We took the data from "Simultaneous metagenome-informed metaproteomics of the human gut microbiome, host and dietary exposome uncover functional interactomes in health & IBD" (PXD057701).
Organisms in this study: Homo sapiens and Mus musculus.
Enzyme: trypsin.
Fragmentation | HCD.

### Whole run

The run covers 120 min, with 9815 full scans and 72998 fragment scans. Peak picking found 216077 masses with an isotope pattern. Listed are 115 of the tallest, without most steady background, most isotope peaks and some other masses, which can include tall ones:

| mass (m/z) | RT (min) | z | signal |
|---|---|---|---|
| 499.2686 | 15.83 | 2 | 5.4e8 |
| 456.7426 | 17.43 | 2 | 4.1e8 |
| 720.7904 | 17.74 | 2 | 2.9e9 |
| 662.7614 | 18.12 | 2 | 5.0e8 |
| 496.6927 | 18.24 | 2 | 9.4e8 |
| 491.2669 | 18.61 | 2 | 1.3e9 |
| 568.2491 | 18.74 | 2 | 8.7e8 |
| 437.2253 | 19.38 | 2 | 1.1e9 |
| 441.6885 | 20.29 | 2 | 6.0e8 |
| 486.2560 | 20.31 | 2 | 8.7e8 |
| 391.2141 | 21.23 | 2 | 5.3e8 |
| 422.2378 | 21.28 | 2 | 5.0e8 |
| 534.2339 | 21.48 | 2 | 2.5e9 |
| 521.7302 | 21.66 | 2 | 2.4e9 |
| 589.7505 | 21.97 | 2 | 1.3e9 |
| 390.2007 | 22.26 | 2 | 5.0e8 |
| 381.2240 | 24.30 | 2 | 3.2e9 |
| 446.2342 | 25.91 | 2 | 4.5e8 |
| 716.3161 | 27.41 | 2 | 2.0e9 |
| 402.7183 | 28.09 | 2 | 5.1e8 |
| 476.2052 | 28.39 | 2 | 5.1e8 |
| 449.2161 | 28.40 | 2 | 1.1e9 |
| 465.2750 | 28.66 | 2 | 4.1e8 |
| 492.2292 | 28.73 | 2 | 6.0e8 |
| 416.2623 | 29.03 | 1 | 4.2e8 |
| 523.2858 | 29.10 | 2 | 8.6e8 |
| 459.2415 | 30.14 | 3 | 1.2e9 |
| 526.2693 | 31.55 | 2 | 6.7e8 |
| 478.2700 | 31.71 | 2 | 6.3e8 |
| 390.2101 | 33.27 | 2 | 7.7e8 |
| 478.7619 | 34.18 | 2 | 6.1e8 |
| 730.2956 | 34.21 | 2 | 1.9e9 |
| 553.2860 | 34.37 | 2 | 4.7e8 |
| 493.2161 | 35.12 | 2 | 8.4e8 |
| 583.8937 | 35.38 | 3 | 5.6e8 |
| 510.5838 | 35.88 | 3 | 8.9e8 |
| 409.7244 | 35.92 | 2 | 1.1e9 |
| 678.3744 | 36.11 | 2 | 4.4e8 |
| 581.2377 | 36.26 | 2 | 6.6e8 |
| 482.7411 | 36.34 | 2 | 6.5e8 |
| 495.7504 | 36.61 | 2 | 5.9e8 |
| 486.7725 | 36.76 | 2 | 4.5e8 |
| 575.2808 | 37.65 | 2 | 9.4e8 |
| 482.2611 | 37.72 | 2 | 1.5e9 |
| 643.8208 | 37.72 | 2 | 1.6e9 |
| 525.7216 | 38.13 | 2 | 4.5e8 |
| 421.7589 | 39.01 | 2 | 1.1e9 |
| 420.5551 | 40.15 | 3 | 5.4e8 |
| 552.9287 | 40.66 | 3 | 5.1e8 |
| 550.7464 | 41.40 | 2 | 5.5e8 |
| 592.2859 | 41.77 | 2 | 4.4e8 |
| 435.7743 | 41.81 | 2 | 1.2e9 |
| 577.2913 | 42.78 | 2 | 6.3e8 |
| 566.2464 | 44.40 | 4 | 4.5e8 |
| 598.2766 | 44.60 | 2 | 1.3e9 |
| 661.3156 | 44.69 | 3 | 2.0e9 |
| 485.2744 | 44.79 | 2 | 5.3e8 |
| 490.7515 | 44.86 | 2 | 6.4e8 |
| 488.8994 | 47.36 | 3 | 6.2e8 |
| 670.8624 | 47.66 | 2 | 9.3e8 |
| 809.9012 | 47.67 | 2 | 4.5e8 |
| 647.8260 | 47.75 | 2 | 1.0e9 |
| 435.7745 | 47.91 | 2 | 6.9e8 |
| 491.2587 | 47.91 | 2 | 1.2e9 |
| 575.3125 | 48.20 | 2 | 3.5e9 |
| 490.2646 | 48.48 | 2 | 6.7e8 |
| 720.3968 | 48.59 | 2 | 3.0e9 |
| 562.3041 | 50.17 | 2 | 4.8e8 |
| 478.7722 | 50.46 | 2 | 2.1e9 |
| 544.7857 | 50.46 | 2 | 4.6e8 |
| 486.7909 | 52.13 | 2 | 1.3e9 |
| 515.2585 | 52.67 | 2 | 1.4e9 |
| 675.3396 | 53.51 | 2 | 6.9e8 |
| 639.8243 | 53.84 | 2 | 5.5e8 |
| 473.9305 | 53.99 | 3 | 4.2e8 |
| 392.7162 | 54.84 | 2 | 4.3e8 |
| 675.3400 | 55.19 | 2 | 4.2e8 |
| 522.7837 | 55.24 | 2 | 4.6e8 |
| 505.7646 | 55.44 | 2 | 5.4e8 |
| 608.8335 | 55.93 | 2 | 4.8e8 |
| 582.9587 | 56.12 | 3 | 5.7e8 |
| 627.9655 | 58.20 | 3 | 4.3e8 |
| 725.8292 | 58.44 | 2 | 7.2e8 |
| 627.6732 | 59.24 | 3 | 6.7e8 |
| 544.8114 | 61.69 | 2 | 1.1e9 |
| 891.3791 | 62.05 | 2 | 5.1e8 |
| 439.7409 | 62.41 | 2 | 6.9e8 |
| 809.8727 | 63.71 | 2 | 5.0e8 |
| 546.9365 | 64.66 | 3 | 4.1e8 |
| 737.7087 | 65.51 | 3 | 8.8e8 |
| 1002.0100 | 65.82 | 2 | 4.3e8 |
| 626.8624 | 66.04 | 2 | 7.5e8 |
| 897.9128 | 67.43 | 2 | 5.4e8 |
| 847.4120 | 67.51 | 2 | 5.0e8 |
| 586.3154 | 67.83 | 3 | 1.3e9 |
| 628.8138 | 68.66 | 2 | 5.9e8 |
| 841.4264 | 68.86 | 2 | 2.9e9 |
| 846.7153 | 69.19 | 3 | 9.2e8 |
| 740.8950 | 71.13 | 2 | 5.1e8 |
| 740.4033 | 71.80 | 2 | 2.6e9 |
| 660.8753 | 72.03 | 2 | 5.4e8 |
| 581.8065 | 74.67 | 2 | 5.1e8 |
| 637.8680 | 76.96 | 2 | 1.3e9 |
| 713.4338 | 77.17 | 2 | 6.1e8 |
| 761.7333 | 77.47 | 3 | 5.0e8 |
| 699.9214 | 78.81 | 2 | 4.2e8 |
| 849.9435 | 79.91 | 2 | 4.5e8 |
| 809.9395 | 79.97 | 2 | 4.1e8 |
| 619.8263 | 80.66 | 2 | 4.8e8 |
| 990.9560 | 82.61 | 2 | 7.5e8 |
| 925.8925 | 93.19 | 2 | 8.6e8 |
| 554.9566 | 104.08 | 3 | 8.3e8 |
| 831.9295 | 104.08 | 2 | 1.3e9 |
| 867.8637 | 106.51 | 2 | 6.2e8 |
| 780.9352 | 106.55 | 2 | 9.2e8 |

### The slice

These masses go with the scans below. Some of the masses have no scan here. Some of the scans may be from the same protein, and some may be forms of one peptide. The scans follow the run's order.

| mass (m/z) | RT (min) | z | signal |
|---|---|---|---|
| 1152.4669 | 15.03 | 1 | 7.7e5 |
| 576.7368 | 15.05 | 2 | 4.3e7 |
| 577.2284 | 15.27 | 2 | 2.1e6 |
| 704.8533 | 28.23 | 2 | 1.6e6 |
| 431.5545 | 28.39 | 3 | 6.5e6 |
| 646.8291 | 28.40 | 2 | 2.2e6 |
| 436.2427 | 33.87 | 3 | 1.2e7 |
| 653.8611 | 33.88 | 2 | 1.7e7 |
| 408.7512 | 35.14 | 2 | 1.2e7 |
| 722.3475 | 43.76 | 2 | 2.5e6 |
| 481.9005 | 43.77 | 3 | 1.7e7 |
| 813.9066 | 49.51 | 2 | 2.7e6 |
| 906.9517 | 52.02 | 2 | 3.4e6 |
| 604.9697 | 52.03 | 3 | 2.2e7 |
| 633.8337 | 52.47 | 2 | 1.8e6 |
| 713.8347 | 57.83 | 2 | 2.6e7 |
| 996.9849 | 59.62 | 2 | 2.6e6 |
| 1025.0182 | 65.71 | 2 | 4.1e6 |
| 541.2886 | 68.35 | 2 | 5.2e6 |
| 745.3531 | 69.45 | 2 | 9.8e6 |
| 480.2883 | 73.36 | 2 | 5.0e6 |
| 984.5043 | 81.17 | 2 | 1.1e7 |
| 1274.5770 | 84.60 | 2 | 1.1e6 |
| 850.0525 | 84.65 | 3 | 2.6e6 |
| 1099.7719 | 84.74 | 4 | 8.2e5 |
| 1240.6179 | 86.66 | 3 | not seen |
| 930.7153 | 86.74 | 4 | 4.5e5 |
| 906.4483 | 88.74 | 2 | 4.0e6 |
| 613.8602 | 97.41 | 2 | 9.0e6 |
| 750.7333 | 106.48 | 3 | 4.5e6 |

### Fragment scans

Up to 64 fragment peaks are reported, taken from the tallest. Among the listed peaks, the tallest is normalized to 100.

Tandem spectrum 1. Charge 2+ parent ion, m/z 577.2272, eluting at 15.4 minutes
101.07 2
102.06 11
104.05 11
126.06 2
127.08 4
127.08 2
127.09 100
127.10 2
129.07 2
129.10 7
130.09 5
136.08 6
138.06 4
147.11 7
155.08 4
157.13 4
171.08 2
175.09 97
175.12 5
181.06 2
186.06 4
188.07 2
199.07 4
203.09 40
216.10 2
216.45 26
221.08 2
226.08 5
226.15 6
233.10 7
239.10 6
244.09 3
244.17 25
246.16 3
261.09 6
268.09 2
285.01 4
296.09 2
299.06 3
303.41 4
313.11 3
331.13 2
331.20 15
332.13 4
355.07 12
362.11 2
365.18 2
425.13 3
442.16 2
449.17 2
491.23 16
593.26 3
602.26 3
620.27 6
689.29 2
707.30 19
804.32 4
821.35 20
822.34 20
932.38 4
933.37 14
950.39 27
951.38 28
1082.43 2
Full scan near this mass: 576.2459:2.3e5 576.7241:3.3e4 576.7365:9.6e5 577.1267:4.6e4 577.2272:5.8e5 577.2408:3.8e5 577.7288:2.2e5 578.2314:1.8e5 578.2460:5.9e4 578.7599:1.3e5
Possible sequences:
  AMEN(deam)SEC(cam)SPK 0.75
  AMENSEC(cam)SPK isolated at M+1 0.15
Source protein: Colipase (Clps, Q9CQC2, Mus musculus)
Matched peaks (top candidate): 175.09 = a2; 203.09 = b2; 951.38 = y8; 244.17 = y2; 822.34 = y7; 707.30 = y6; 491.23 = y4; 331.20 = y3; 933.37 = y8-H2O; 102.06 = imm. E; 104.05 = imm. M; 233.10 = int ME-CO; 129.10 = y1-H2O; 147.11 = y1; 620.27 = y5; 226.15 = y2-H2O; 261.09 = int ME; 130.09 = y1-NH3; 804.32 = y7-H2O; 332.13 = b3; 602.26 = y5-H2O; 689.29 = y6-H2O; 1082.43 = y9

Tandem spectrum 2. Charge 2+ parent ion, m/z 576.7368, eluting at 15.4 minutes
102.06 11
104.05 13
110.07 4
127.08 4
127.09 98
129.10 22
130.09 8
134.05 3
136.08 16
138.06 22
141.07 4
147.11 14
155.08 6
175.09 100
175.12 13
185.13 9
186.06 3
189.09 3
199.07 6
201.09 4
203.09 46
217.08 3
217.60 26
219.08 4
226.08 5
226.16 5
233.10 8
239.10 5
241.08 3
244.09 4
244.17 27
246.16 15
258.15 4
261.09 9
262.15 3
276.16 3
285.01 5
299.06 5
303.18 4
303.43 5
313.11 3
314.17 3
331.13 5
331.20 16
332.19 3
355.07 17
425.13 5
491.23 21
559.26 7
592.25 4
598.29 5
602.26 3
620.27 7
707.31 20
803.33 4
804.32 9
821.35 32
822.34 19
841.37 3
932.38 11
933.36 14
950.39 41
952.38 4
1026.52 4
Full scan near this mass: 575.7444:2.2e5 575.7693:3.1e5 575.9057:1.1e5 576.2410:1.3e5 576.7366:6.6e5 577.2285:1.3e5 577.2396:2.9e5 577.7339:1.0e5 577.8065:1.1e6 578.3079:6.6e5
Possible sequences:
  AMENSEC(cam)SPK 0.99
Source protein: Colipase (Clps, Q9CQC2, Mus musculus)
Matched peaks: 175.09 = a2; 203.09 = b2; 950.39 = y8; 821.35 = y7; 244.17 = y2; 129.10 = y1-H2O; 491.23 = y4; 707.31 = y6; 331.20 = y3; 933.36 = y8-NH3; 147.11 = y1; 104.05 = imm. M; 102.06 = imm. E; 932.38 = y8-H2O; 261.09 = int ME; 804.32 = y7-NH3; 130.09 = y1-NH3; 233.10 = int ME-CO; 620.27 = y5; 199.07 = int SE-H2O; 226.16 = y2-H2O; 331.13 = int ENS; 226.08 = int EN-H2O; 244.09 = int EN; 803.33 = y7-H2O; 189.09 = int SE-CO; 314.17 = y3-NH3; 217.08 = int SE; 602.26 = y5-H2O; 313.11 = int ENS-H2O

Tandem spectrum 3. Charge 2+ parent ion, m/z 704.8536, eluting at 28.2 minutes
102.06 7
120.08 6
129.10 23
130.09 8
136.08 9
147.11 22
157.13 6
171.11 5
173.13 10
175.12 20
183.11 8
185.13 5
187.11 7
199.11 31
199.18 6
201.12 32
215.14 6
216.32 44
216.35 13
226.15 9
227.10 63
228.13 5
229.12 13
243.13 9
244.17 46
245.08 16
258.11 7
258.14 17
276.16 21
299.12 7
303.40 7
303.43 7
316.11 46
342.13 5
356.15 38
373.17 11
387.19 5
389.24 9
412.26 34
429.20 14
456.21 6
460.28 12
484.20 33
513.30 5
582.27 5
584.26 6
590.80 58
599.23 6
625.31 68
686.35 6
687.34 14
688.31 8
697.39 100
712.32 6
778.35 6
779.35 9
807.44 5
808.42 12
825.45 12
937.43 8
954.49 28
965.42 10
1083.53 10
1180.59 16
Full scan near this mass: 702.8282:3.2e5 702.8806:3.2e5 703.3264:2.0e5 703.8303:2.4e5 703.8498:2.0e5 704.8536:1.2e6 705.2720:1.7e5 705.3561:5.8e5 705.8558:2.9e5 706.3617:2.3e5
Possible sequences:
  LDPEEQPSTPAPK 0.99
Source protein: Vitronectin (Vtn, P29788, Mus musculus)
Matched peaks: 697.39 = y7; 590.80 = y11²⁺; 244.17 = y2; 356.15 = int PEE; 412.26 = y4; 484.20 = int PEEQ; 201.12 = a2; 954.49 = y9; 129.10 = y1-H2O; 147.11 = y1; 1180.59 = y11; 229.12 = b2; 825.45 = y8; 808.42 = y8-NH3; 1083.53 = y10; 226.15 = y2-H2O; 130.09 = y1-NH3; 102.06 = imm. E; 584.26 = b5; 712.32 = b6; 513.30 = y5; 342.13 = int DPE; 807.44 = y8-H2O

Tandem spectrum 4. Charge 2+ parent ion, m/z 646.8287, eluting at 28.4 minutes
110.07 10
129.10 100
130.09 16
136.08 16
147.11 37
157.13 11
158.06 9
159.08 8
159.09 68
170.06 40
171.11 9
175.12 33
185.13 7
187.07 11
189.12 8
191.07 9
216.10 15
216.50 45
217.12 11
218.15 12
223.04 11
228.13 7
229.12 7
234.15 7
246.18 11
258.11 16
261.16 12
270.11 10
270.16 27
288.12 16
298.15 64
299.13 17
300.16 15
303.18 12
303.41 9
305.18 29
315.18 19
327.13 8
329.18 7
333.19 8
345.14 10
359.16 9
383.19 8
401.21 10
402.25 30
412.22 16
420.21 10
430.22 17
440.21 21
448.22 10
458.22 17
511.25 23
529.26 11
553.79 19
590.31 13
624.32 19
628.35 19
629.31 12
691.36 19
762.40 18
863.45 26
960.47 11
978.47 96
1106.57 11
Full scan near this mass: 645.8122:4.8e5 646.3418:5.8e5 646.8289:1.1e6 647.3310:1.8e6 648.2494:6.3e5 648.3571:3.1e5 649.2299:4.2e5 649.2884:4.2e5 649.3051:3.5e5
Possible sequences:
  WKDTATGLDSAK 0.99
Source protein: Aminopeptidase NAALADL1 (Naaladl1, Q7M758, Mus musculus)
Matched peaks: 129.10 = y1-H2O; 978.47 = y10; 159.09 = imm. W; 298.15 = b2-NH3; 147.11 = y1; 305.18 = y3; 863.45 = y9; 691.36 = y7; 315.18 = b2; 553.79 = y11²⁺; 762.40 = y8; 288.12 = int DTA; 130.09 = y1-NH3; 590.31 = y6; 218.15 = y2; 960.47 = y10-H2O; 1106.57 = y11; 270.11 = int DTA-H2O; 420.21 = y4

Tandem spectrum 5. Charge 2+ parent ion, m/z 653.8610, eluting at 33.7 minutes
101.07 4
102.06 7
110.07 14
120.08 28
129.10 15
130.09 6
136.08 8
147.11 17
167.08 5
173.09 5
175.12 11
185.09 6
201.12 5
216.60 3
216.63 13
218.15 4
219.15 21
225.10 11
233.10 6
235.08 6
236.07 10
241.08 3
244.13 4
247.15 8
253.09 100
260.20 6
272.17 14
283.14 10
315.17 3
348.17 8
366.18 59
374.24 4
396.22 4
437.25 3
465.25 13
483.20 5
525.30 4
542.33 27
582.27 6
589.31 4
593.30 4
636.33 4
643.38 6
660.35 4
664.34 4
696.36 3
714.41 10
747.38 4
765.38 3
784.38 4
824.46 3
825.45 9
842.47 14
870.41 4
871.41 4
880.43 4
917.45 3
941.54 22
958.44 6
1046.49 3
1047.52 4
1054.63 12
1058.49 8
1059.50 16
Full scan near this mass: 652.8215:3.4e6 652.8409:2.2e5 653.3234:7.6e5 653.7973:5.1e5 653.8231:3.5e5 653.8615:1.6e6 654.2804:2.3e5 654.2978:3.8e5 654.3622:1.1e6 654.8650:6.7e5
Possible sequences:
  DHLVQATPANLK 0.99
Source protein: Inter-alpha-trypsin inhibitor heavy chain H3 (Itih3, Q61704, Mus musculus)
Matched peaks: 253.09 = b2; 366.18 = b3; 542.33 = y5; 941.54 = y9; 147.11 = y1; 129.10 = y1-H2O; 842.47 = y8; 110.07 = imm. H; 465.25 = b4; 1054.63 = y10; 225.10 = a2; 714.41 = y7; 283.14 = int PAN; 825.45 = y8-NH3; 348.17 = b3-H2O; 130.09 = y1-NH3; 643.38 = y6; 260.20 = y2; 235.08 = b2-H2O; 173.09 = int AT; 593.30 = b5; 664.34 = b6; 525.30 = y5-NH3; 374.24 = y3; 1047.52 = b10; 396.22 = int PANL; 101.07 = imm. Q; 747.38 = b7-H2O; 824.46 = y8-H2O; 765.38 = b7

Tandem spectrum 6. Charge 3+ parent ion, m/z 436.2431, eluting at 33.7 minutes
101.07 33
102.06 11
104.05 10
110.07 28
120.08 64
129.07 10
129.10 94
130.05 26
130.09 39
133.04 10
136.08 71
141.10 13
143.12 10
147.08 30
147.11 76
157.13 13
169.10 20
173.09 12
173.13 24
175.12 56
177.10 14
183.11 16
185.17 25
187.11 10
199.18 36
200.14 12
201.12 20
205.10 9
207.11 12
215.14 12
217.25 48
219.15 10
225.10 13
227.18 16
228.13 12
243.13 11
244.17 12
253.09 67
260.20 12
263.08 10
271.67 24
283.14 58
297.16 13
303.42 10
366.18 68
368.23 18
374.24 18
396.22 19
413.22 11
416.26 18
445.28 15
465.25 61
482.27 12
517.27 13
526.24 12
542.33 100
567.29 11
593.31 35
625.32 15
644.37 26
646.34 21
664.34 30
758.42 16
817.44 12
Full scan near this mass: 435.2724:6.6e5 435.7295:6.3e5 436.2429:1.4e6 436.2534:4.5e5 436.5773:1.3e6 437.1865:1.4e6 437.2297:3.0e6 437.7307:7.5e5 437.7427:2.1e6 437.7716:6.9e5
Same neutral mass as scan 5, at another charge and at about the same time. Recurring here: scan 5's b3, b4, b5, b6, y1, y2, y3 and y5.
Possible sequences:
  DHLVQATPANLK 0.99
Source protein: Inter-alpha-trypsin inhibitor heavy chain H3 (Itih3, Q61704, Mus musculus)
Matched peaks: 542.33 = y5; 129.10 = y1-H2O; 147.11 = y1; 366.18 = b3; 253.09 = b2; 465.25 = b4; 283.14 = int PAN; 130.09 = y1-NH3; 593.31 = b5; 101.07 = imm. Q; 664.34 = b6; 110.07 = imm. H; 271.67 = y5²⁺; 396.22 = int PANL; 374.24 = y3; 445.28 = y4; 297.16 = b5²⁺; 225.10 = a2; 260.20 = y2

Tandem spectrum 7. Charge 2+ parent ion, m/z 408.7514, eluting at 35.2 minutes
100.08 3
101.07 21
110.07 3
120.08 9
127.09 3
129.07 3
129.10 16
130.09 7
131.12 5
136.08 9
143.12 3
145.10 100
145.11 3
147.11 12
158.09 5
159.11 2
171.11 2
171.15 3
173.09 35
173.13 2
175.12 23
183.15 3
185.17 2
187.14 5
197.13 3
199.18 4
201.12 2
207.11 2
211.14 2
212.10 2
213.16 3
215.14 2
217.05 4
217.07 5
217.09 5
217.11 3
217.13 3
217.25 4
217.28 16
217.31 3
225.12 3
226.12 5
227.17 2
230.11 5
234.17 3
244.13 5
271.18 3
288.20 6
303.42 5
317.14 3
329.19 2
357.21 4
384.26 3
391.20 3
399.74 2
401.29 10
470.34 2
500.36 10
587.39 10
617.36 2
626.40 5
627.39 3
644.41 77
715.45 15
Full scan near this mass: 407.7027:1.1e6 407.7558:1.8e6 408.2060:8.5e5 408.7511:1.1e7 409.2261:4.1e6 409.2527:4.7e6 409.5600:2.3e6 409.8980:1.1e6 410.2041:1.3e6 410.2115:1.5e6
Possible sequences:
  TAGSVLLR 0.95
  TAGSVILR 0.05
Source protein: Aminopeptidase NAALADL1 (Naaladl1, Q7M758, Mus musculus)
Matched peaks (top candidate): 145.10 = a2; 644.41 = y6; 173.09 = b2; 175.12 = y1; 101.07 = int AG-CO; 715.45 = y7; 587.39 = y5; 500.36 = y4; 401.29 = y3; 288.20 = y2; 244.13 = int GSV; 226.12 = int GSV-H2O; 158.09 = y1-NH3; 230.11 = b3; 626.40 = y6-H2O; 357.21 = int GSVL; 199.18 = int LL-CO; 384.26 = y3-NH3; 271.18 = y2-NH3; 213.16 = int VL; 129.07 = int AG; 317.14 = b4; 227.17 = int LL; 185.17 = int VL-CO; 212.10 = b3-H2O

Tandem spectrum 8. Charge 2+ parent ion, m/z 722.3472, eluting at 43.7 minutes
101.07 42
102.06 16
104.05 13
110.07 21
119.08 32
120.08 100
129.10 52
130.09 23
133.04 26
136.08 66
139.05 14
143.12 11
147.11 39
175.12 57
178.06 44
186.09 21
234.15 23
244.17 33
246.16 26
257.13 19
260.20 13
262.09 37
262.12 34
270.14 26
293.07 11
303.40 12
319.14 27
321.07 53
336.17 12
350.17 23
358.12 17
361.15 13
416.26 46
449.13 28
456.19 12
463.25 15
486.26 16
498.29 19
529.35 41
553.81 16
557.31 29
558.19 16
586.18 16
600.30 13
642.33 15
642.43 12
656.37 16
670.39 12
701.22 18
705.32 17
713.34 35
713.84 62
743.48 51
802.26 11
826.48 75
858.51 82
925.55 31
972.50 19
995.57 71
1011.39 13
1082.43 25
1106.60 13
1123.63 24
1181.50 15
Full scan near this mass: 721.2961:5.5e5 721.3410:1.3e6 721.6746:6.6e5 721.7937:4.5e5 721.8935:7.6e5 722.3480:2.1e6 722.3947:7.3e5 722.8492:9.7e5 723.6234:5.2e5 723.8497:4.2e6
Possible sequences:
  C(cam)C(cam)QHDTILGIAR 0.99
Source protein: Colipase (Clps, Q9CQC2, Mus musculus)
Matched peaks: 858.51 = y8; 995.57 = y9; 713.84 = precursor-NH3²⁺; 175.12 = y1; 321.07 = b2; 743.48 = y7; 416.26 = y4; 101.07 = imm. Q; 529.35 = y5; 713.34 = precursor-H2O²⁺; 449.13 = b3; 133.04 = a1; 246.16 = y2; 1123.63 = y10; 110.07 = imm. H; 498.29 = y9²⁺; 701.22 = b5; 586.18 = b4; 558.19 = a4; 642.33 = y11²⁺; 1106.60 = y10-NH3; 642.43 = y6; 802.26 = b6; 293.07 = a2

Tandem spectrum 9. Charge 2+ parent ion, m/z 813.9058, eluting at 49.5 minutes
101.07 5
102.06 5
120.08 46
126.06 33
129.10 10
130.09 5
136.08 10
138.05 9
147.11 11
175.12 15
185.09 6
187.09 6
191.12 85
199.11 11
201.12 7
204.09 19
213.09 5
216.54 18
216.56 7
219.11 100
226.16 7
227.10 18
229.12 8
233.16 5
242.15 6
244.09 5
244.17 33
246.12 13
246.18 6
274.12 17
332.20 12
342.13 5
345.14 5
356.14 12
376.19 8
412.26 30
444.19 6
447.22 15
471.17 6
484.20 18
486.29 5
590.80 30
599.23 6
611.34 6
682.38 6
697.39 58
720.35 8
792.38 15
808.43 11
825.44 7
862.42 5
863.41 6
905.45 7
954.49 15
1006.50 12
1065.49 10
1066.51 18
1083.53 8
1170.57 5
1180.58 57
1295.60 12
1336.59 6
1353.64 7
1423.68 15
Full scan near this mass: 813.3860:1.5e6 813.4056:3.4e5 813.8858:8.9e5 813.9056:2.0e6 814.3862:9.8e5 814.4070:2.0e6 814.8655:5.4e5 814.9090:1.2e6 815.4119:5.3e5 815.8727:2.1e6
Against scan 3, the neutral mass is about 218.10 Da heavier. Shared peaks include scan 3's y2, y4, y7, y8, y9, y10, y11 and y11²⁺. Moved by the same mass: scan 3's b2 to 447.22 (b4 here).
Possible sequences:
  AFLDPEEQPSTPAPK 0.99
Source protein: Vitronectin (Vtn, P29788, Mus musculus)
Matched peaks: 219.11 = b2; 191.12 = a2; 697.39 = y7; 1180.58 = y11; 120.08 = imm. F; 244.17 = y2; 590.80 = y11²⁺; 412.26 = y4; 227.10 = int PE; 1066.51 = y10-NH3; 484.20 = int PEEQ; 954.49 = y9; 447.22 = b4; 332.20 = b3; 356.14 = int PEE; 147.11 = y1; 808.43 = y8-NH3; 199.11 = int TP; 129.10 = y1-H2O; 1083.53 = y10; 376.19 = int FLD; 229.12 = int LD; 825.44 = y8; 201.12 = int LD-CO; 226.16 = y2-H2O; 471.17 = int DPEE; 185.09 = int PS; 101.07 = imm. Q; 130.09 = y1-NH3; 342.13 = int DPE; 213.09 = int DP; 102.06 = imm. E

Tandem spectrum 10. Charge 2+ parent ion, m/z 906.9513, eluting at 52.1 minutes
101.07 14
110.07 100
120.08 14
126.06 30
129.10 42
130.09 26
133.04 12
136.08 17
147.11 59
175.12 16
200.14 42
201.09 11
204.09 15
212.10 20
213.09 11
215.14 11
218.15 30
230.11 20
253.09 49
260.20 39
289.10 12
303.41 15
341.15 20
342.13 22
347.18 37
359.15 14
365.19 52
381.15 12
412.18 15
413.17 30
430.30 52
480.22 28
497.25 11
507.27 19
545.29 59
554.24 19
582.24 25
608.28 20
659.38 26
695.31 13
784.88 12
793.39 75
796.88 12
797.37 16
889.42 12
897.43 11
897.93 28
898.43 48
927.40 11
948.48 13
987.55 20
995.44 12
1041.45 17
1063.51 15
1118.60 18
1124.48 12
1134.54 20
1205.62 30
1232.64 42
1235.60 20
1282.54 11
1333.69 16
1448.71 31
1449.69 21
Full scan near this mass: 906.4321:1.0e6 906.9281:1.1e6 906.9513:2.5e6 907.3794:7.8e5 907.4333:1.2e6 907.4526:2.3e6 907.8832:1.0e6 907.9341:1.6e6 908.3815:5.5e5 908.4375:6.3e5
Possible sequences:
  NIHDQSMTNINDGLLK 0.99
Source protein: Inter-alpha-trypsin inhibitor heavy chain H3 (Itih3, Q61704, Mus musculus)
Matched peaks: 110.07 = imm. H; 793.39 = y14²⁺; 147.11 = y1; 365.19 = b3; 430.30 = y4; 253.09 = int HD; 898.43 = precursor-NH3²⁺; 129.10 = y1-H2O; 200.14 = a2; 260.20 = y2; 347.18 = b3-H2O; 1448.71 = y13; 1205.62 = y11; 480.22 = b4; 130.09 = y1-NH3; 659.38 = y6; 608.28 = b5; 987.55 = y9; 1118.60 = y10; 1041.45 = b9; 1333.69 = y12; 101.07 = imm. Q; 695.31 = b6; 381.15 = int HDQ; 784.88 = y14-NH3²⁺; 927.40 = b8

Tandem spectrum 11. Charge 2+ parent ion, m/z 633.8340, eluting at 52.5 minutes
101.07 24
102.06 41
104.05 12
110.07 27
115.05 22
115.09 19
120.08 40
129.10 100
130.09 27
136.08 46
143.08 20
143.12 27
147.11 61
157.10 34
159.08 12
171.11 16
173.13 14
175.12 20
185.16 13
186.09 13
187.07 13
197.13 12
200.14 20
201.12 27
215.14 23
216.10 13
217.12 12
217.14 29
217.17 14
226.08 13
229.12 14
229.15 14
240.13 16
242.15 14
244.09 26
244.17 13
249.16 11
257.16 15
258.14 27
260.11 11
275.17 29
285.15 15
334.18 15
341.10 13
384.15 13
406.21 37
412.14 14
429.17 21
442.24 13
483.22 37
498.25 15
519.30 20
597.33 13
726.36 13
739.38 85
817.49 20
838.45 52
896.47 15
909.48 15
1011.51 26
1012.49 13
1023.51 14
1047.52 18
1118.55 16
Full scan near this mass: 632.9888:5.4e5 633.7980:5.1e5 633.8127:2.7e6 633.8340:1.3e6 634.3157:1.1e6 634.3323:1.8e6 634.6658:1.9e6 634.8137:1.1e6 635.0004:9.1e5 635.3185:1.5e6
Possible sequences:
  GVVDGIEVYSTK 0.99
Source protein: Inter-alpha-trypsin inhibitor heavy chain H3 (Itih3, Q61704, Mus musculus)
Matched peaks: 129.10 = a2; 147.11 = y1; 136.08 = imm. Y; 102.06 = imm. E; 157.10 = b2; 130.09 = y1-NH3; 1011.51 = y9; 498.25 = y4; 896.47 = y8; 726.36 = y6; 597.33 = y5

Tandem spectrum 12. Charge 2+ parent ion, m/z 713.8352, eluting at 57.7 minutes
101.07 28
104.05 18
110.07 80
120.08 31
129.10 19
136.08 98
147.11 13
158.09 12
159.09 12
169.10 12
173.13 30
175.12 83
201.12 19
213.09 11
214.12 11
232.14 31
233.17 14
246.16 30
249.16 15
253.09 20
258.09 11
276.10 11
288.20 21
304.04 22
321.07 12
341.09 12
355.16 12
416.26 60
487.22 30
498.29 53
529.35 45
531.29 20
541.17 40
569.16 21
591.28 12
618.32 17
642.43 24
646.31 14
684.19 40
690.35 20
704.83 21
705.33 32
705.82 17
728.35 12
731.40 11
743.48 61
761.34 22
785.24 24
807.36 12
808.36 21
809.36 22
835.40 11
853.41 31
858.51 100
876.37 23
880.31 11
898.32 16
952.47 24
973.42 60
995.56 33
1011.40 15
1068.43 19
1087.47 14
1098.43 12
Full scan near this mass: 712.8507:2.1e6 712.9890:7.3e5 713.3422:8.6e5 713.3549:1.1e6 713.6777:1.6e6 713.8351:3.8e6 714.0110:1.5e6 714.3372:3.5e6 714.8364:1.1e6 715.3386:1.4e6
Relative to scan 8, the neutral mass is about 17.02 Da lighter. The peaks in common include that scan's y2, y4, y5, y6, y7, y8, y9 and y9²⁺. Shifted by that mass: that scan's b2 to 304.04, b4 to 569.16, b5 to 684.19, b6 to 785.24.
Possible sequences:
  C(pyrocam)C(cam)QHDTILGIAR 0.90
Source protein: Colipase (Clps, Q9CQC2, Mus musculus)
Matched peaks: 858.51 = y8; 175.12 = y1; 110.07 = imm. H; 743.48 = y7; 416.26 = y4; 498.29 = y9²⁺; 529.35 = y5; 684.19 = b5; 541.17 = a4; 995.56 = y9; 705.33 = precursor-NH3²⁺; 246.16 = y2; 101.07 = imm. Q; 785.24 = b6; 642.43 = y6; 304.04 = b2; 704.83 = precursor-H2O²⁺; 569.16 = b4; 253.09 = int HD; 1068.43 = b9; 898.32 = b7; 1011.40 = b8; 158.09 = y1-NH3; 880.31 = b7-H2O

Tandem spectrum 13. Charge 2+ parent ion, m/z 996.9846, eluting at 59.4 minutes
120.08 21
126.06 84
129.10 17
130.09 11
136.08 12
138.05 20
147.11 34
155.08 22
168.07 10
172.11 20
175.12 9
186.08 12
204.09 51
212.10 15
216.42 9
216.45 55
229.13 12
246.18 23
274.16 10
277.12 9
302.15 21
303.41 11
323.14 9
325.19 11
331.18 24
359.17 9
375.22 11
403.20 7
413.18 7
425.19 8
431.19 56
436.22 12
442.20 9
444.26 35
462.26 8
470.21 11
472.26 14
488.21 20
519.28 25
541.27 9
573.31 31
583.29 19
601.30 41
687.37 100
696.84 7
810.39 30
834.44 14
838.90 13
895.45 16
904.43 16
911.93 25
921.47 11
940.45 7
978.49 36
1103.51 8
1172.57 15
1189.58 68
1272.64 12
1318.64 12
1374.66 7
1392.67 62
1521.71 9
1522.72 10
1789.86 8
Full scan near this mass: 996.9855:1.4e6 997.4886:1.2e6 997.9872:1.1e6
Possible sequences:
  LGPGFEPN(hexnac)GSFPAGSEVK 0.90
Source protein: Aminopeptidase NAALADL1 (Naaladl1, Q7M758, Mus musculus)
Matched peaks: 687.37 = y7; 1392.67 = y12; 431.19 = int PGFE; 601.30 = b6; 978.49 = y10; 444.26 = a5; 147.11 = y1; 911.93 = y16²⁺; 519.28 = y5; 246.18 = y2; 302.15 = int PGF; 120.08 = imm. F; 583.29 = b6-H2O; 129.10 = y1-H2O; 904.43 = y9-NH3; 212.10 = int GPG; 472.26 = b5; 834.44 = y8; 375.22 = y3; 325.19 = b4; 921.47 = y9; 130.09 = y1-NH3; 1522.72 = y13 isotope; 359.17 = int GPGF; 541.27 = int PAGSEV; 1521.71 = y13; 462.26 = y4; 403.20 = int SFPA; 940.45 = y17²⁺; 696.84 = y12²⁺; 1374.66 = y12-H2O

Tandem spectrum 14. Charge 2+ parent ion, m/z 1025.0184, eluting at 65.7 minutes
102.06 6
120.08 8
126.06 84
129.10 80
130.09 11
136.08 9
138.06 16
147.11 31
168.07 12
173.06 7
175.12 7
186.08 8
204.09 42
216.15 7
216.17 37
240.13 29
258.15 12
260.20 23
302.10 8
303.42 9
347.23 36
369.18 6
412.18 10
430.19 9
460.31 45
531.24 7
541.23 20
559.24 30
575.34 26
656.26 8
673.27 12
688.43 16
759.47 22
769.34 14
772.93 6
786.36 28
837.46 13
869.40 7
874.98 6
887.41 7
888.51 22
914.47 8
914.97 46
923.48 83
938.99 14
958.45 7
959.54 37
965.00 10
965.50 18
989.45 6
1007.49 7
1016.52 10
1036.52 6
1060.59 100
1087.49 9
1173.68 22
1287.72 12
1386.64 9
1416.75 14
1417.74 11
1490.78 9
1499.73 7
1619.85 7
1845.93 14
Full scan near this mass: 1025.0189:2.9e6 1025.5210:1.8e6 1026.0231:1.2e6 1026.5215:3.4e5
Possible sequences:
  GDEKEN(hexnac)ITAEALDLSLK 0.80
  something unlisted 0.20
Source protein: Inter-alpha-trypsin inhibitor heavy chain H3 (Itih3, Q61704, Mus musculus), if the peptide is right
Matched peaks: 1060.59 = y10; 129.10 = y1-H2O; 460.31 = y4; 959.54 = y9; 347.23 = y3; 147.11 = y1; 559.24 = b5; 240.13 = int EK-H2O; 786.36 = b13-H2O²⁺; 575.34 = y5; 260.20 = y2; 1173.68 = y11; 888.51 = y8; 759.47 = y7; 541.23 = b5-H2O; 688.43 = y6; 938.99 = y15²⁺; 258.15 = int EK; 130.09 = y1-NH3; 1016.52 = precursor-NH3²⁺; 412.18 = b4-H2O; 430.19 = b4; 1490.78 = y12; 302.10 = b3; 1619.85 = y13; 531.24 = a5; 173.06 = b2; 102.06 = imm. E; 989.45 = b7

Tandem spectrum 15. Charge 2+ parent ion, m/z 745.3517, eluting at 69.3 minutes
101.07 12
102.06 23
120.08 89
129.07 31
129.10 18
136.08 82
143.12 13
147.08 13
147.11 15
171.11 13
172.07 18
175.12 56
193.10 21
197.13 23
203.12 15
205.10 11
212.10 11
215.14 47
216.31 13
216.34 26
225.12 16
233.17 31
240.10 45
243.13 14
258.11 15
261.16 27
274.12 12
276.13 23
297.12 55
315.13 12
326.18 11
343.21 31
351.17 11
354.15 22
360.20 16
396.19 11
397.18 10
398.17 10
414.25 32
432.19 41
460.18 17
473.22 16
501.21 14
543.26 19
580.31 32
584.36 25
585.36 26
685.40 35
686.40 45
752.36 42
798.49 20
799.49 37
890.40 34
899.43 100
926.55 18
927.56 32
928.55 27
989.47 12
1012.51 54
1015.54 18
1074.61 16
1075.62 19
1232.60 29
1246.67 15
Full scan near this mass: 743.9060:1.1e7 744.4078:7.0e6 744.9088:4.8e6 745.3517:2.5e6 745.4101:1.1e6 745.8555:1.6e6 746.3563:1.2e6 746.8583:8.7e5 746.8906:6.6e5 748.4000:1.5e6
Possible sequences:
  EQGYIFGDYIER 0.99
Source protein: Inter-alpha-trypsin inhibitor heavy chain H3 (Itih3, Q61704, Mus musculus)
Matched peaks: 899.43 = y7; 120.08 = imm. F; 136.08 = imm. Y; 175.12 = y1; 297.12 = b3-H2O; 1012.51 = y8; 240.10 = b2-H2O; 752.36 = y6; 580.31 = y4; 1232.60 = y10; 102.06 = a1; 460.18 = b4-H2O; 258.11 = b2; 101.07 = imm. Q; 315.13 = b3

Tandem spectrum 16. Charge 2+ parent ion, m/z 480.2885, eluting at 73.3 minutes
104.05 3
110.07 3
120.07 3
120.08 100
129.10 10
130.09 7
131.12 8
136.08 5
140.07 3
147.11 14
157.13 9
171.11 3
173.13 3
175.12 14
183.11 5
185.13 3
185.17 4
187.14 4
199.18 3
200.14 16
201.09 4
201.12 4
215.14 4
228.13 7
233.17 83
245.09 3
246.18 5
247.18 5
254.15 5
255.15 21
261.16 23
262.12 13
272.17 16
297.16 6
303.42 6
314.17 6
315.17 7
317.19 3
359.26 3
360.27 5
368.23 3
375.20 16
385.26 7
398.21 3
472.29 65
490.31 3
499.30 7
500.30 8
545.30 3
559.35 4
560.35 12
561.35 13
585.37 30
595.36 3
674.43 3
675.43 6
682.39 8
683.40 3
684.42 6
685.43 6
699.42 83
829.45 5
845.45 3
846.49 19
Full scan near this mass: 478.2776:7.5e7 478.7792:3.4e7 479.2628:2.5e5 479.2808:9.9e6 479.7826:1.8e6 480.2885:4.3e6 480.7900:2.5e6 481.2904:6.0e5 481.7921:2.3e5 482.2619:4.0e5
Possible sequences:
  IFNISIPR 0.50
  LFNISIPR 0.50
Source protein: Growth/differentiation factor 2 (Gdf2, Q9WV56, Mus musculus)
Matched peaks (top candidate): 120.08 = imm. F; 699.42 = y6; 233.17 = a2; 472.29 = y4; 585.37 = y5; 261.16 = b2; 255.15 = y2-NH3; 846.49 = y7; 272.17 = y2; 375.20 = b3; 175.12 = y1; 262.12 = int FN; 682.39 = y6-NH3; 228.13 = y4-NH3²⁺; 385.26 = y3; 183.11 = int IS-H2O; 829.45 = y7-NH3; 201.12 = int IS; 173.13 = int IS-CO; 368.23 = y3-NH3

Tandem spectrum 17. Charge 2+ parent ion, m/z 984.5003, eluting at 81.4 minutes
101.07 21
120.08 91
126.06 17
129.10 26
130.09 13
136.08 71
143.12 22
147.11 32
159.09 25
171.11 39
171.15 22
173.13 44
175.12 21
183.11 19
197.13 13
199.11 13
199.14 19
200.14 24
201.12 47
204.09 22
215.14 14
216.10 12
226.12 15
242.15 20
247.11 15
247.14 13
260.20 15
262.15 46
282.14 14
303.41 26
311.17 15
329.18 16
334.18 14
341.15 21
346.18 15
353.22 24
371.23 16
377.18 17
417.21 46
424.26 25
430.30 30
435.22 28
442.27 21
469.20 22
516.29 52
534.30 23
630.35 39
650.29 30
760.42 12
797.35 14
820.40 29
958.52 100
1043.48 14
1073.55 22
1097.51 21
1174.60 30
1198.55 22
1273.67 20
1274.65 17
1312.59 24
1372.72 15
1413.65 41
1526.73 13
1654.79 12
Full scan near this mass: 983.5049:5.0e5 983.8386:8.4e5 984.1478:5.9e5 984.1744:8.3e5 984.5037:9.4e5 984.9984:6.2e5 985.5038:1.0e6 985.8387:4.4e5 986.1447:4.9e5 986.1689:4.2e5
Possible sequences:
  SIIGAITNTNYGIC(cam)LDSR 0.99
Source protein: Colipase (Clps, Q9CQC2, Mus musculus)
Matched peaks: 136.08 = imm. Y; 201.12 = b2; 262.15 = y2; 173.13 = a2; 1413.65 = y12; 650.29 = y5; 820.40 = y7; 424.26 = b5-H2O; 353.22 = b4-H2O; 1312.59 = y11; 1198.55 = y10; 442.27 = b5; 175.12 = y1; 1097.51 = y9; 242.15 = int IGA; 183.11 = b2-H2O; 377.18 = y3; 371.23 = b4; 329.18 = int ITN; 311.17 = int ITN-H2O; 1526.73 = y13; 1654.79 = y15
Probably mixed in: AVYTVVNDPDQQFVVVTDPTTNDGILK (3+), giving 147.11 = y1; 171.11 = b2; 260.20 = y2; 334.18 = b3; 430.30 = y4; 435.22 = b4; 534.30 = b5; 760.42 = y7; 958.52 = y9; 1073.55 = y10; 1174.60 = y11; 1273.67 = y12

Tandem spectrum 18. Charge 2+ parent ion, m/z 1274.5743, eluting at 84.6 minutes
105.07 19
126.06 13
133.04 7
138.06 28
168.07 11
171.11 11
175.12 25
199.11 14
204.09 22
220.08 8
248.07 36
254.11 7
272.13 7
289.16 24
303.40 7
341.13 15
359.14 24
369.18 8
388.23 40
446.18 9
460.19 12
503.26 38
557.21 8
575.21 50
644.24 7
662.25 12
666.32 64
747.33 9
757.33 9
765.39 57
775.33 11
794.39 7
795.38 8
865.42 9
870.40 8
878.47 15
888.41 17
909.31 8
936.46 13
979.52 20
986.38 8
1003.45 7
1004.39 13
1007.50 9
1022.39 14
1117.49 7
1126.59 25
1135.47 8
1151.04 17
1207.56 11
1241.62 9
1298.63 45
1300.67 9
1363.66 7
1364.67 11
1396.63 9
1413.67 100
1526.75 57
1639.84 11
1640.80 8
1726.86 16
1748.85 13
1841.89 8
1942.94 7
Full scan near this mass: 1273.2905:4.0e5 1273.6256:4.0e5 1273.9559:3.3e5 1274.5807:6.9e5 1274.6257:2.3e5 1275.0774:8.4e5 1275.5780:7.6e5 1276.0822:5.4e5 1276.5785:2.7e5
Possible sequences:
  SC(cam)PTC(cam)TDSLLN(deam)GDFTIVYDVNR 0.99
Source protein: Inter-alpha-trypsin inhibitor heavy chain H3 (Itih3, Q61704, Mus musculus)
Matched peaks: 1413.67 = y12; 666.32 = y5; 1526.75 = y13; 765.39 = y6; 575.21 = int PTC(cam)TD; 1298.63 = y11; 388.23 = y3; 503.26 = y4; 248.07 = b2; 1126.59 = y9; 175.12 = y1; 359.14 = int C(cam)PT; 289.16 = y2; 979.52 = y8; 1151.04 = y20²⁺; 1726.86 = y15; 878.47 = y7; 341.13 = int C(cam)PT-H2O; 199.11 = int PT; 1022.39 = b9; 1004.39 = b9-H2O; 662.25 = int PTC(cam)TDS; 460.19 = int PTC(cam)T; 1639.84 = y14; 171.11 = int PT-CO; 1396.63 = y12-NH3; 1241.62 = y10; 446.18 = b4; 1841.89 = y16; 220.08 = a2; 909.31 = b8; 1135.47 = b10; 133.04 = imm. C(cam); 1942.94 = y17; 272.13 = y2-NH3

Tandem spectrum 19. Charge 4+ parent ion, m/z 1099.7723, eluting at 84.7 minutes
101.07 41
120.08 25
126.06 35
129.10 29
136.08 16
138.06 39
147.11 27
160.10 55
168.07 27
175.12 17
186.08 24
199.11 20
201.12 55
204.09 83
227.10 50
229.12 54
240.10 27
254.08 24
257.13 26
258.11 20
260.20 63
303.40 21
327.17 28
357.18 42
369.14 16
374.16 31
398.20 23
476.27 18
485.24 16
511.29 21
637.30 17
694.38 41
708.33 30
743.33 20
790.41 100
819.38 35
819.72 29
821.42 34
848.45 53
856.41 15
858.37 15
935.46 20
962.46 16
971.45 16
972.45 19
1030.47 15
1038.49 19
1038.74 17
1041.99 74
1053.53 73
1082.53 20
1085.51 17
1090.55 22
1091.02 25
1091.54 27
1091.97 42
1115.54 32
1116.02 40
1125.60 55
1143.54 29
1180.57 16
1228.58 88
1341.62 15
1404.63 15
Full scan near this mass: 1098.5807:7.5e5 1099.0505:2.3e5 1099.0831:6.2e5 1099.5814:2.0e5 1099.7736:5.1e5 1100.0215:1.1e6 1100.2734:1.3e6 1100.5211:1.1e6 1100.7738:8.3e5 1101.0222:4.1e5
Possible sequences:
  VEQQEEILRPDTTDQGTPEFPEEELC(cam)SGKPFDAFTDLK 0.90
Source protein: Vitronectin (Vtn, P29788, Mus musculus)
Matched peaks: 1228.58 = y21²⁺; 1041.99 = y18²⁺; 1053.53 = y9; 260.20 = y2; 201.12 = a2; 1125.60 = b9; 229.12 = b2; 357.18 = b3; 694.38 = y6; 101.07 = imm. Q; 819.38 = y21³⁺; 1115.54 = y19²⁺; 129.10 = y1-H2O; 147.11 = y1; 120.08 = imm. F; 743.33 = b6; 476.27 = y4; 962.46 = b17-NH3²⁺; 485.24 = b4; 856.41 = b7

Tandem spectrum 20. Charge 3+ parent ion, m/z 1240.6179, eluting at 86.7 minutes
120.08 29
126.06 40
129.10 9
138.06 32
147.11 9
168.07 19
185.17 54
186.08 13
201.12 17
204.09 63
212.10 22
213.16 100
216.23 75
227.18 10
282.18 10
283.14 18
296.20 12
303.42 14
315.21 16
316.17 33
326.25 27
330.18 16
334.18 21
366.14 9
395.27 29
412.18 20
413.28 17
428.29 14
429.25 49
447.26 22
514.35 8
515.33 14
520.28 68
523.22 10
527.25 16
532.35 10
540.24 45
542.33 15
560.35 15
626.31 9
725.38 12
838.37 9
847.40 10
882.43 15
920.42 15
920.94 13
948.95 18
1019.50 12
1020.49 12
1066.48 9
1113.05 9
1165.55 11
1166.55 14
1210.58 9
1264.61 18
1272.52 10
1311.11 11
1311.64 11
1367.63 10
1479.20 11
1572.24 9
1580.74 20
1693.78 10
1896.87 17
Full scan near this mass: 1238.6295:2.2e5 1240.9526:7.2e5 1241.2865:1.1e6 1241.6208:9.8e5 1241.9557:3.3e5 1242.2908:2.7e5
Possible sequences:
  VLLSFPNAEQPNSVEVVGPN(hexnac)GTTFHSFQPFEK 0.30
  something unlisted 0.70
Source protein: Aminopeptidase NAALADL1 (Naaladl1, Q7M758, Mus musculus), if the peptide is right
Matched peaks: 213.16 = b2; 520.28 = y4; 185.17 = a2; 540.24 = int PNAEQ; 120.08 = imm. F; 395.27 = b4-H2O; 326.25 = b3; 1580.74 = y27²⁺; 412.18 = int PNAE; 948.95 = y15²⁺; 283.14 = int PNA; 413.28 = b4; 1896.87 = y15; 527.25 = int PNSVE; 560.35 = b5; 542.33 = b5-H2O; 882.43 = y7; 920.42 = y14²⁺; 1166.55 = y9; 1019.50 = y8; 1311.11 = y22²⁺; 532.35 = a5; 626.31 = int PNSVEV; 129.10 = y1-H2O; 147.11 = y1; 1572.24 = y27-NH3²⁺

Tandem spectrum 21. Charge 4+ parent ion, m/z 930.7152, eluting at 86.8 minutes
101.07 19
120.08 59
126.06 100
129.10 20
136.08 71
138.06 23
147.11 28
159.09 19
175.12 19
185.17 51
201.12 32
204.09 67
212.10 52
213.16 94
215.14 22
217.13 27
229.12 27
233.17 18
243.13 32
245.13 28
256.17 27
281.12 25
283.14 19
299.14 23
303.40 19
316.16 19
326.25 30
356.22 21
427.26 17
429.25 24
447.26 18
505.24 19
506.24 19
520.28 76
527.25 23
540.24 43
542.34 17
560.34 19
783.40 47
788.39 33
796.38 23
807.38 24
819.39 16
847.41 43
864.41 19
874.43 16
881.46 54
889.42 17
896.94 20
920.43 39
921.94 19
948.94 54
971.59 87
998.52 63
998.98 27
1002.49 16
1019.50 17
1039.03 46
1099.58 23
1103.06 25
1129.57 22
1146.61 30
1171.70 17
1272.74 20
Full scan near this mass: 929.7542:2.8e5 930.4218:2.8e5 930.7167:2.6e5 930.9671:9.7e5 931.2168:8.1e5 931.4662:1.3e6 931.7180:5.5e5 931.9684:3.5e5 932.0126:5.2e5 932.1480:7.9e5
Possible sequences:
  VLLSFPNAEQPNSVEVVGPN(hexnac)GTTFHSFQPFEK 0.20
  VLLSFPNAEQPN(hexnac)SVEVVGPNGTTFHSFQPFEK 0.10
  something unlisted 0.70
Source protein: Aminopeptidase NAALADL1 (Naaladl1, Q7M758, Mus musculus), if the peptide is right
Matched peaks (top candidate): 213.16 = b2; 520.28 = y4; 120.08 = imm. F; 948.94 = y15²⁺; 185.17 = a2; 540.24 = int PNAEQ; 920.43 = y14²⁺; 326.25 = b3; 147.11 = y1; 256.17 = int VVG; 281.12 = int PNS-H2O; 527.25 = int PNSVE; 1099.58 = b10; 299.14 = int PNS; 129.10 = y1-H2O; 283.14 = int PNA; 560.34 = b5; 101.07 = imm. Q; 1019.50 = y8; 427.26 = int VEVV; 542.34 = b5-H2O; 874.43 = y22³⁺

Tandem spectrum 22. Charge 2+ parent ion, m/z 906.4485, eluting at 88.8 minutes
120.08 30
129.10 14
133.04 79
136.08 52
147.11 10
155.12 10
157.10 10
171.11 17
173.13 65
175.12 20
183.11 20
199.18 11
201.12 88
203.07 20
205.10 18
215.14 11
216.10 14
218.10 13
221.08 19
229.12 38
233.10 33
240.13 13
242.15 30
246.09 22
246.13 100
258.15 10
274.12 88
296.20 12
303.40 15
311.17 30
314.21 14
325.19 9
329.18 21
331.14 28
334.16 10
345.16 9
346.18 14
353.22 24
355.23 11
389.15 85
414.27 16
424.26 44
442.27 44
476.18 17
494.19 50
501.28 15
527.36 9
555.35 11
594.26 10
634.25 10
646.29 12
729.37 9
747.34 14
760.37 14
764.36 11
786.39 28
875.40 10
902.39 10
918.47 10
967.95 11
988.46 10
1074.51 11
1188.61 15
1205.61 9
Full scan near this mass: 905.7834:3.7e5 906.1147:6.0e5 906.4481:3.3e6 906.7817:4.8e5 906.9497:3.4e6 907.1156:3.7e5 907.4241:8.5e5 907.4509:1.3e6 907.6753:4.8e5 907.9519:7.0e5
Against scan 17, the neutral mass is about 156.10 Da lighter. Shared peaks include that scan's b2 and b5. Shifted by that mass: scan 17's y3 to 221.08 (y2 here), y5 to 494.19 (y4 here).
Possible sequences:
  SIIGAITNTNYGIC(cam)LDS 0.99
Source protein: Colipase (Clps, Q9CQC2, Mus musculus)
Matched peaks: 201.12 = b2; 389.15 = int C(cam)LD; 133.04 = imm. C(cam); 173.13 = a2; 136.08 = imm. Y; 494.19 = y4; 424.26 = b5-H2O; 442.27 = b5; 311.17 = int ITN-H2O; 242.15 = int IGA; 331.14 = int GIC(cam); 353.22 = b4-H2O; 329.18 = int ITN; 183.11 = b2-H2O; 203.07 = y2-H2O; 221.08 = y2; 476.18 = y4-H2O; 414.27 = a5; 314.21 = b3; 296.20 = b3-H2O; 646.29 = y6-H2O; 355.23 = int IIGA; 555.35 = b6; 334.16 = y3; 527.36 = a6; 1205.61 = b12

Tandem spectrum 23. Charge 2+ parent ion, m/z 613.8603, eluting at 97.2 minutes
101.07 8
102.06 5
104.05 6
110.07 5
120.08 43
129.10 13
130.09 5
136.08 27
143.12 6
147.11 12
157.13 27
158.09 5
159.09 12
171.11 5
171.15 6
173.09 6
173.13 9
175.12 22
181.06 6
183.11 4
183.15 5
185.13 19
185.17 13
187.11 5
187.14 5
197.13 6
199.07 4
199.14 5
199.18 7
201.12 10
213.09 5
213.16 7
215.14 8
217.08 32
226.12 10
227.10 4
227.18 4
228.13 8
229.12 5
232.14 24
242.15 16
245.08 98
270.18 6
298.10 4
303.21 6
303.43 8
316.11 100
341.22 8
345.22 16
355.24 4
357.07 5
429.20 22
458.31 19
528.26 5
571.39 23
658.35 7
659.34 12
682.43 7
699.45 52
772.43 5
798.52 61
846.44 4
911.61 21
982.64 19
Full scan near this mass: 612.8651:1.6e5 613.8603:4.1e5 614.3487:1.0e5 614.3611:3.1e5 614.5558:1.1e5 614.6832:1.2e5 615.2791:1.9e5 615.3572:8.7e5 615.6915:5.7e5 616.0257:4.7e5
Possible sequences:
  DEALVQLLLGR 0.99
Source protein: Aminopeptidase NAALADL1 (Naaladl1, Q7M758, Mus musculus)
Matched peaks: 316.11 = b3; 245.08 = b2; 798.52 = y7; 699.45 = y6; 217.08 = a2; 157.13 = int AL-CO; 232.14 = y2; 571.39 = y5; 429.20 = b4; 175.12 = y1; 911.61 = y8; 458.31 = y4; 982.64 = y9; 185.13 = int AL; 242.15 = int QL; 345.22 = y3; 185.17 = int LV-CO; 341.22 = int LVQ; 101.07 = imm. Q; 228.13 = int VQ; 199.18 = int LL-CO; 213.16 = int LV; 682.43 = y6-NH3; 143.12 = int LG-CO; 171.11 = int LG; 102.06 = imm. E; 528.26 = b5; 158.09 = y1-NH3; 227.18 = int LL; 298.10 = b3-H2O; 355.24 = int QLL

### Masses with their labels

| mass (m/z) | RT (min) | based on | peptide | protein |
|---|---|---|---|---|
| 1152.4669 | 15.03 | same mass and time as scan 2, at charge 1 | AMENSEC(cam)SPK | Clps |
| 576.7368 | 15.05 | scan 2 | AMENSEC(cam)SPK | Clps |
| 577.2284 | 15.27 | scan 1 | AMEN(deam)SEC(cam)SPK (uncertain) | Clps |
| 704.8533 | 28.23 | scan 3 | LDPEEQPSTPAPK | Vtn |
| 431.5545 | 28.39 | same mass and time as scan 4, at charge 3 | WKDTATGLDSAK | Naaladl1 |
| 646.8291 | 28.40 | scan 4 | WKDTATGLDSAK | Naaladl1 |
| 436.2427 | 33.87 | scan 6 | DHLVQATPANLK | Itih3 |
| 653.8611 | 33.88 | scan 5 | DHLVQATPANLK | Itih3 |
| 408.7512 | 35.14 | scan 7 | TAGSVLLR | Naaladl1 |
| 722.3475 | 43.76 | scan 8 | C(cam)C(cam)QHDTILGIAR | Clps |
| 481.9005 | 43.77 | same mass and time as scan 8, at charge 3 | C(cam)C(cam)QHDTILGIAR | Clps |
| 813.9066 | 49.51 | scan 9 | AFLDPEEQPSTPAPK | Vtn |
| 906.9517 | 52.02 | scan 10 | NIHDQSMTNINDGLLK | Itih3 |
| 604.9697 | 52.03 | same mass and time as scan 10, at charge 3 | NIHDQSMTNINDGLLK | Itih3 |
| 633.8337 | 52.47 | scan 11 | GVVDGIEVYSTK | Itih3 |
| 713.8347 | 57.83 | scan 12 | C(pyrocam)C(cam)QHDTILGIAR | Clps |
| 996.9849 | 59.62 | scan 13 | LGPGFEPN(hexnac)GSFPAGSEVK | Naaladl1 |
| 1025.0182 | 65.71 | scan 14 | GDEKEN(hexnac)ITAEALDLSLK (uncertain) | Itih3, if the peptide is right |
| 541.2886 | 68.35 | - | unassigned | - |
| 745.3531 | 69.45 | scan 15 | EQGYIFGDYIER | Itih3 |
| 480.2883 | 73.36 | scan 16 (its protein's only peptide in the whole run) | IFNISIPR (I or L uncertain) | Gdf2 (rests on one peptide) |
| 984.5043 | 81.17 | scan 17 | SIIGAITNTNYGIC(cam)LDSR | Clps |
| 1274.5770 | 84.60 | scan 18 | SC(cam)PTC(cam)TDSLLN(deam)GDFTIVYDVNR | Itih3 |
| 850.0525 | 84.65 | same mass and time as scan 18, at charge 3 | SC(cam)PTC(cam)TDSLLN(deam)GDFTIVYDVNR | Itih3 |
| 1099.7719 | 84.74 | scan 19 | VEQQEEILRPDTTDQGTPEFPEEELC(cam)SGKPFDAFTDLK | Vtn |
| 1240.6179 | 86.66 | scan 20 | VLLSFPNAEQPNSVEVVGPN(hexnac)GTTFHSFQPFEK (only a guess) | Naaladl1, if the peptide is right |
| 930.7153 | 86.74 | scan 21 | VLLSFPNAEQPNSVEVVGPN(hexnac)GTTFHSFQPFEK (only a guess) | Naaladl1, if the peptide is right |
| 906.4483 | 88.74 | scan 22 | SIIGAITNTNYGIC(cam)LDS | Clps |
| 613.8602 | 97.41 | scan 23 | DEALVQLLLGR | Naaladl1 |
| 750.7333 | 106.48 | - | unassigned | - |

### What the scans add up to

- Scans 1, 2, 8, 12, 17 and 22: 4 peptides of Colipase (Clps, Q9CQC2, Mus musculus). These scans cover residues 45-56, 61-70 and 92-109 of its 113 residues.
- Scans 3, 9 and 19: 3 peptides of Vitronectin (Vtn, P29788, Mus musculus). These scans cover residues 115-167 of its 478 residues.
- Scans 4, 7, 13 and 23: 4 peptides of Aminopeptidase NAALADL1 (Naaladl1, Q7M758, Mus musculus). These scans cover residues 81-103, 322-339 and 576-583 of its 745 residues. Scans 20 and 21 may belong here too.
- Scans 5, 6, 10, 11, 15 and 18: 5 peptides of Inter-alpha-trypsin inhibitor heavy chain H3 (Itih3, Q61704, Mus musculus). These scans cover residues 38-49, 235-256, 334-345, 353-368 and 545-556 of its 889 residues. Scan 14 may belong here too.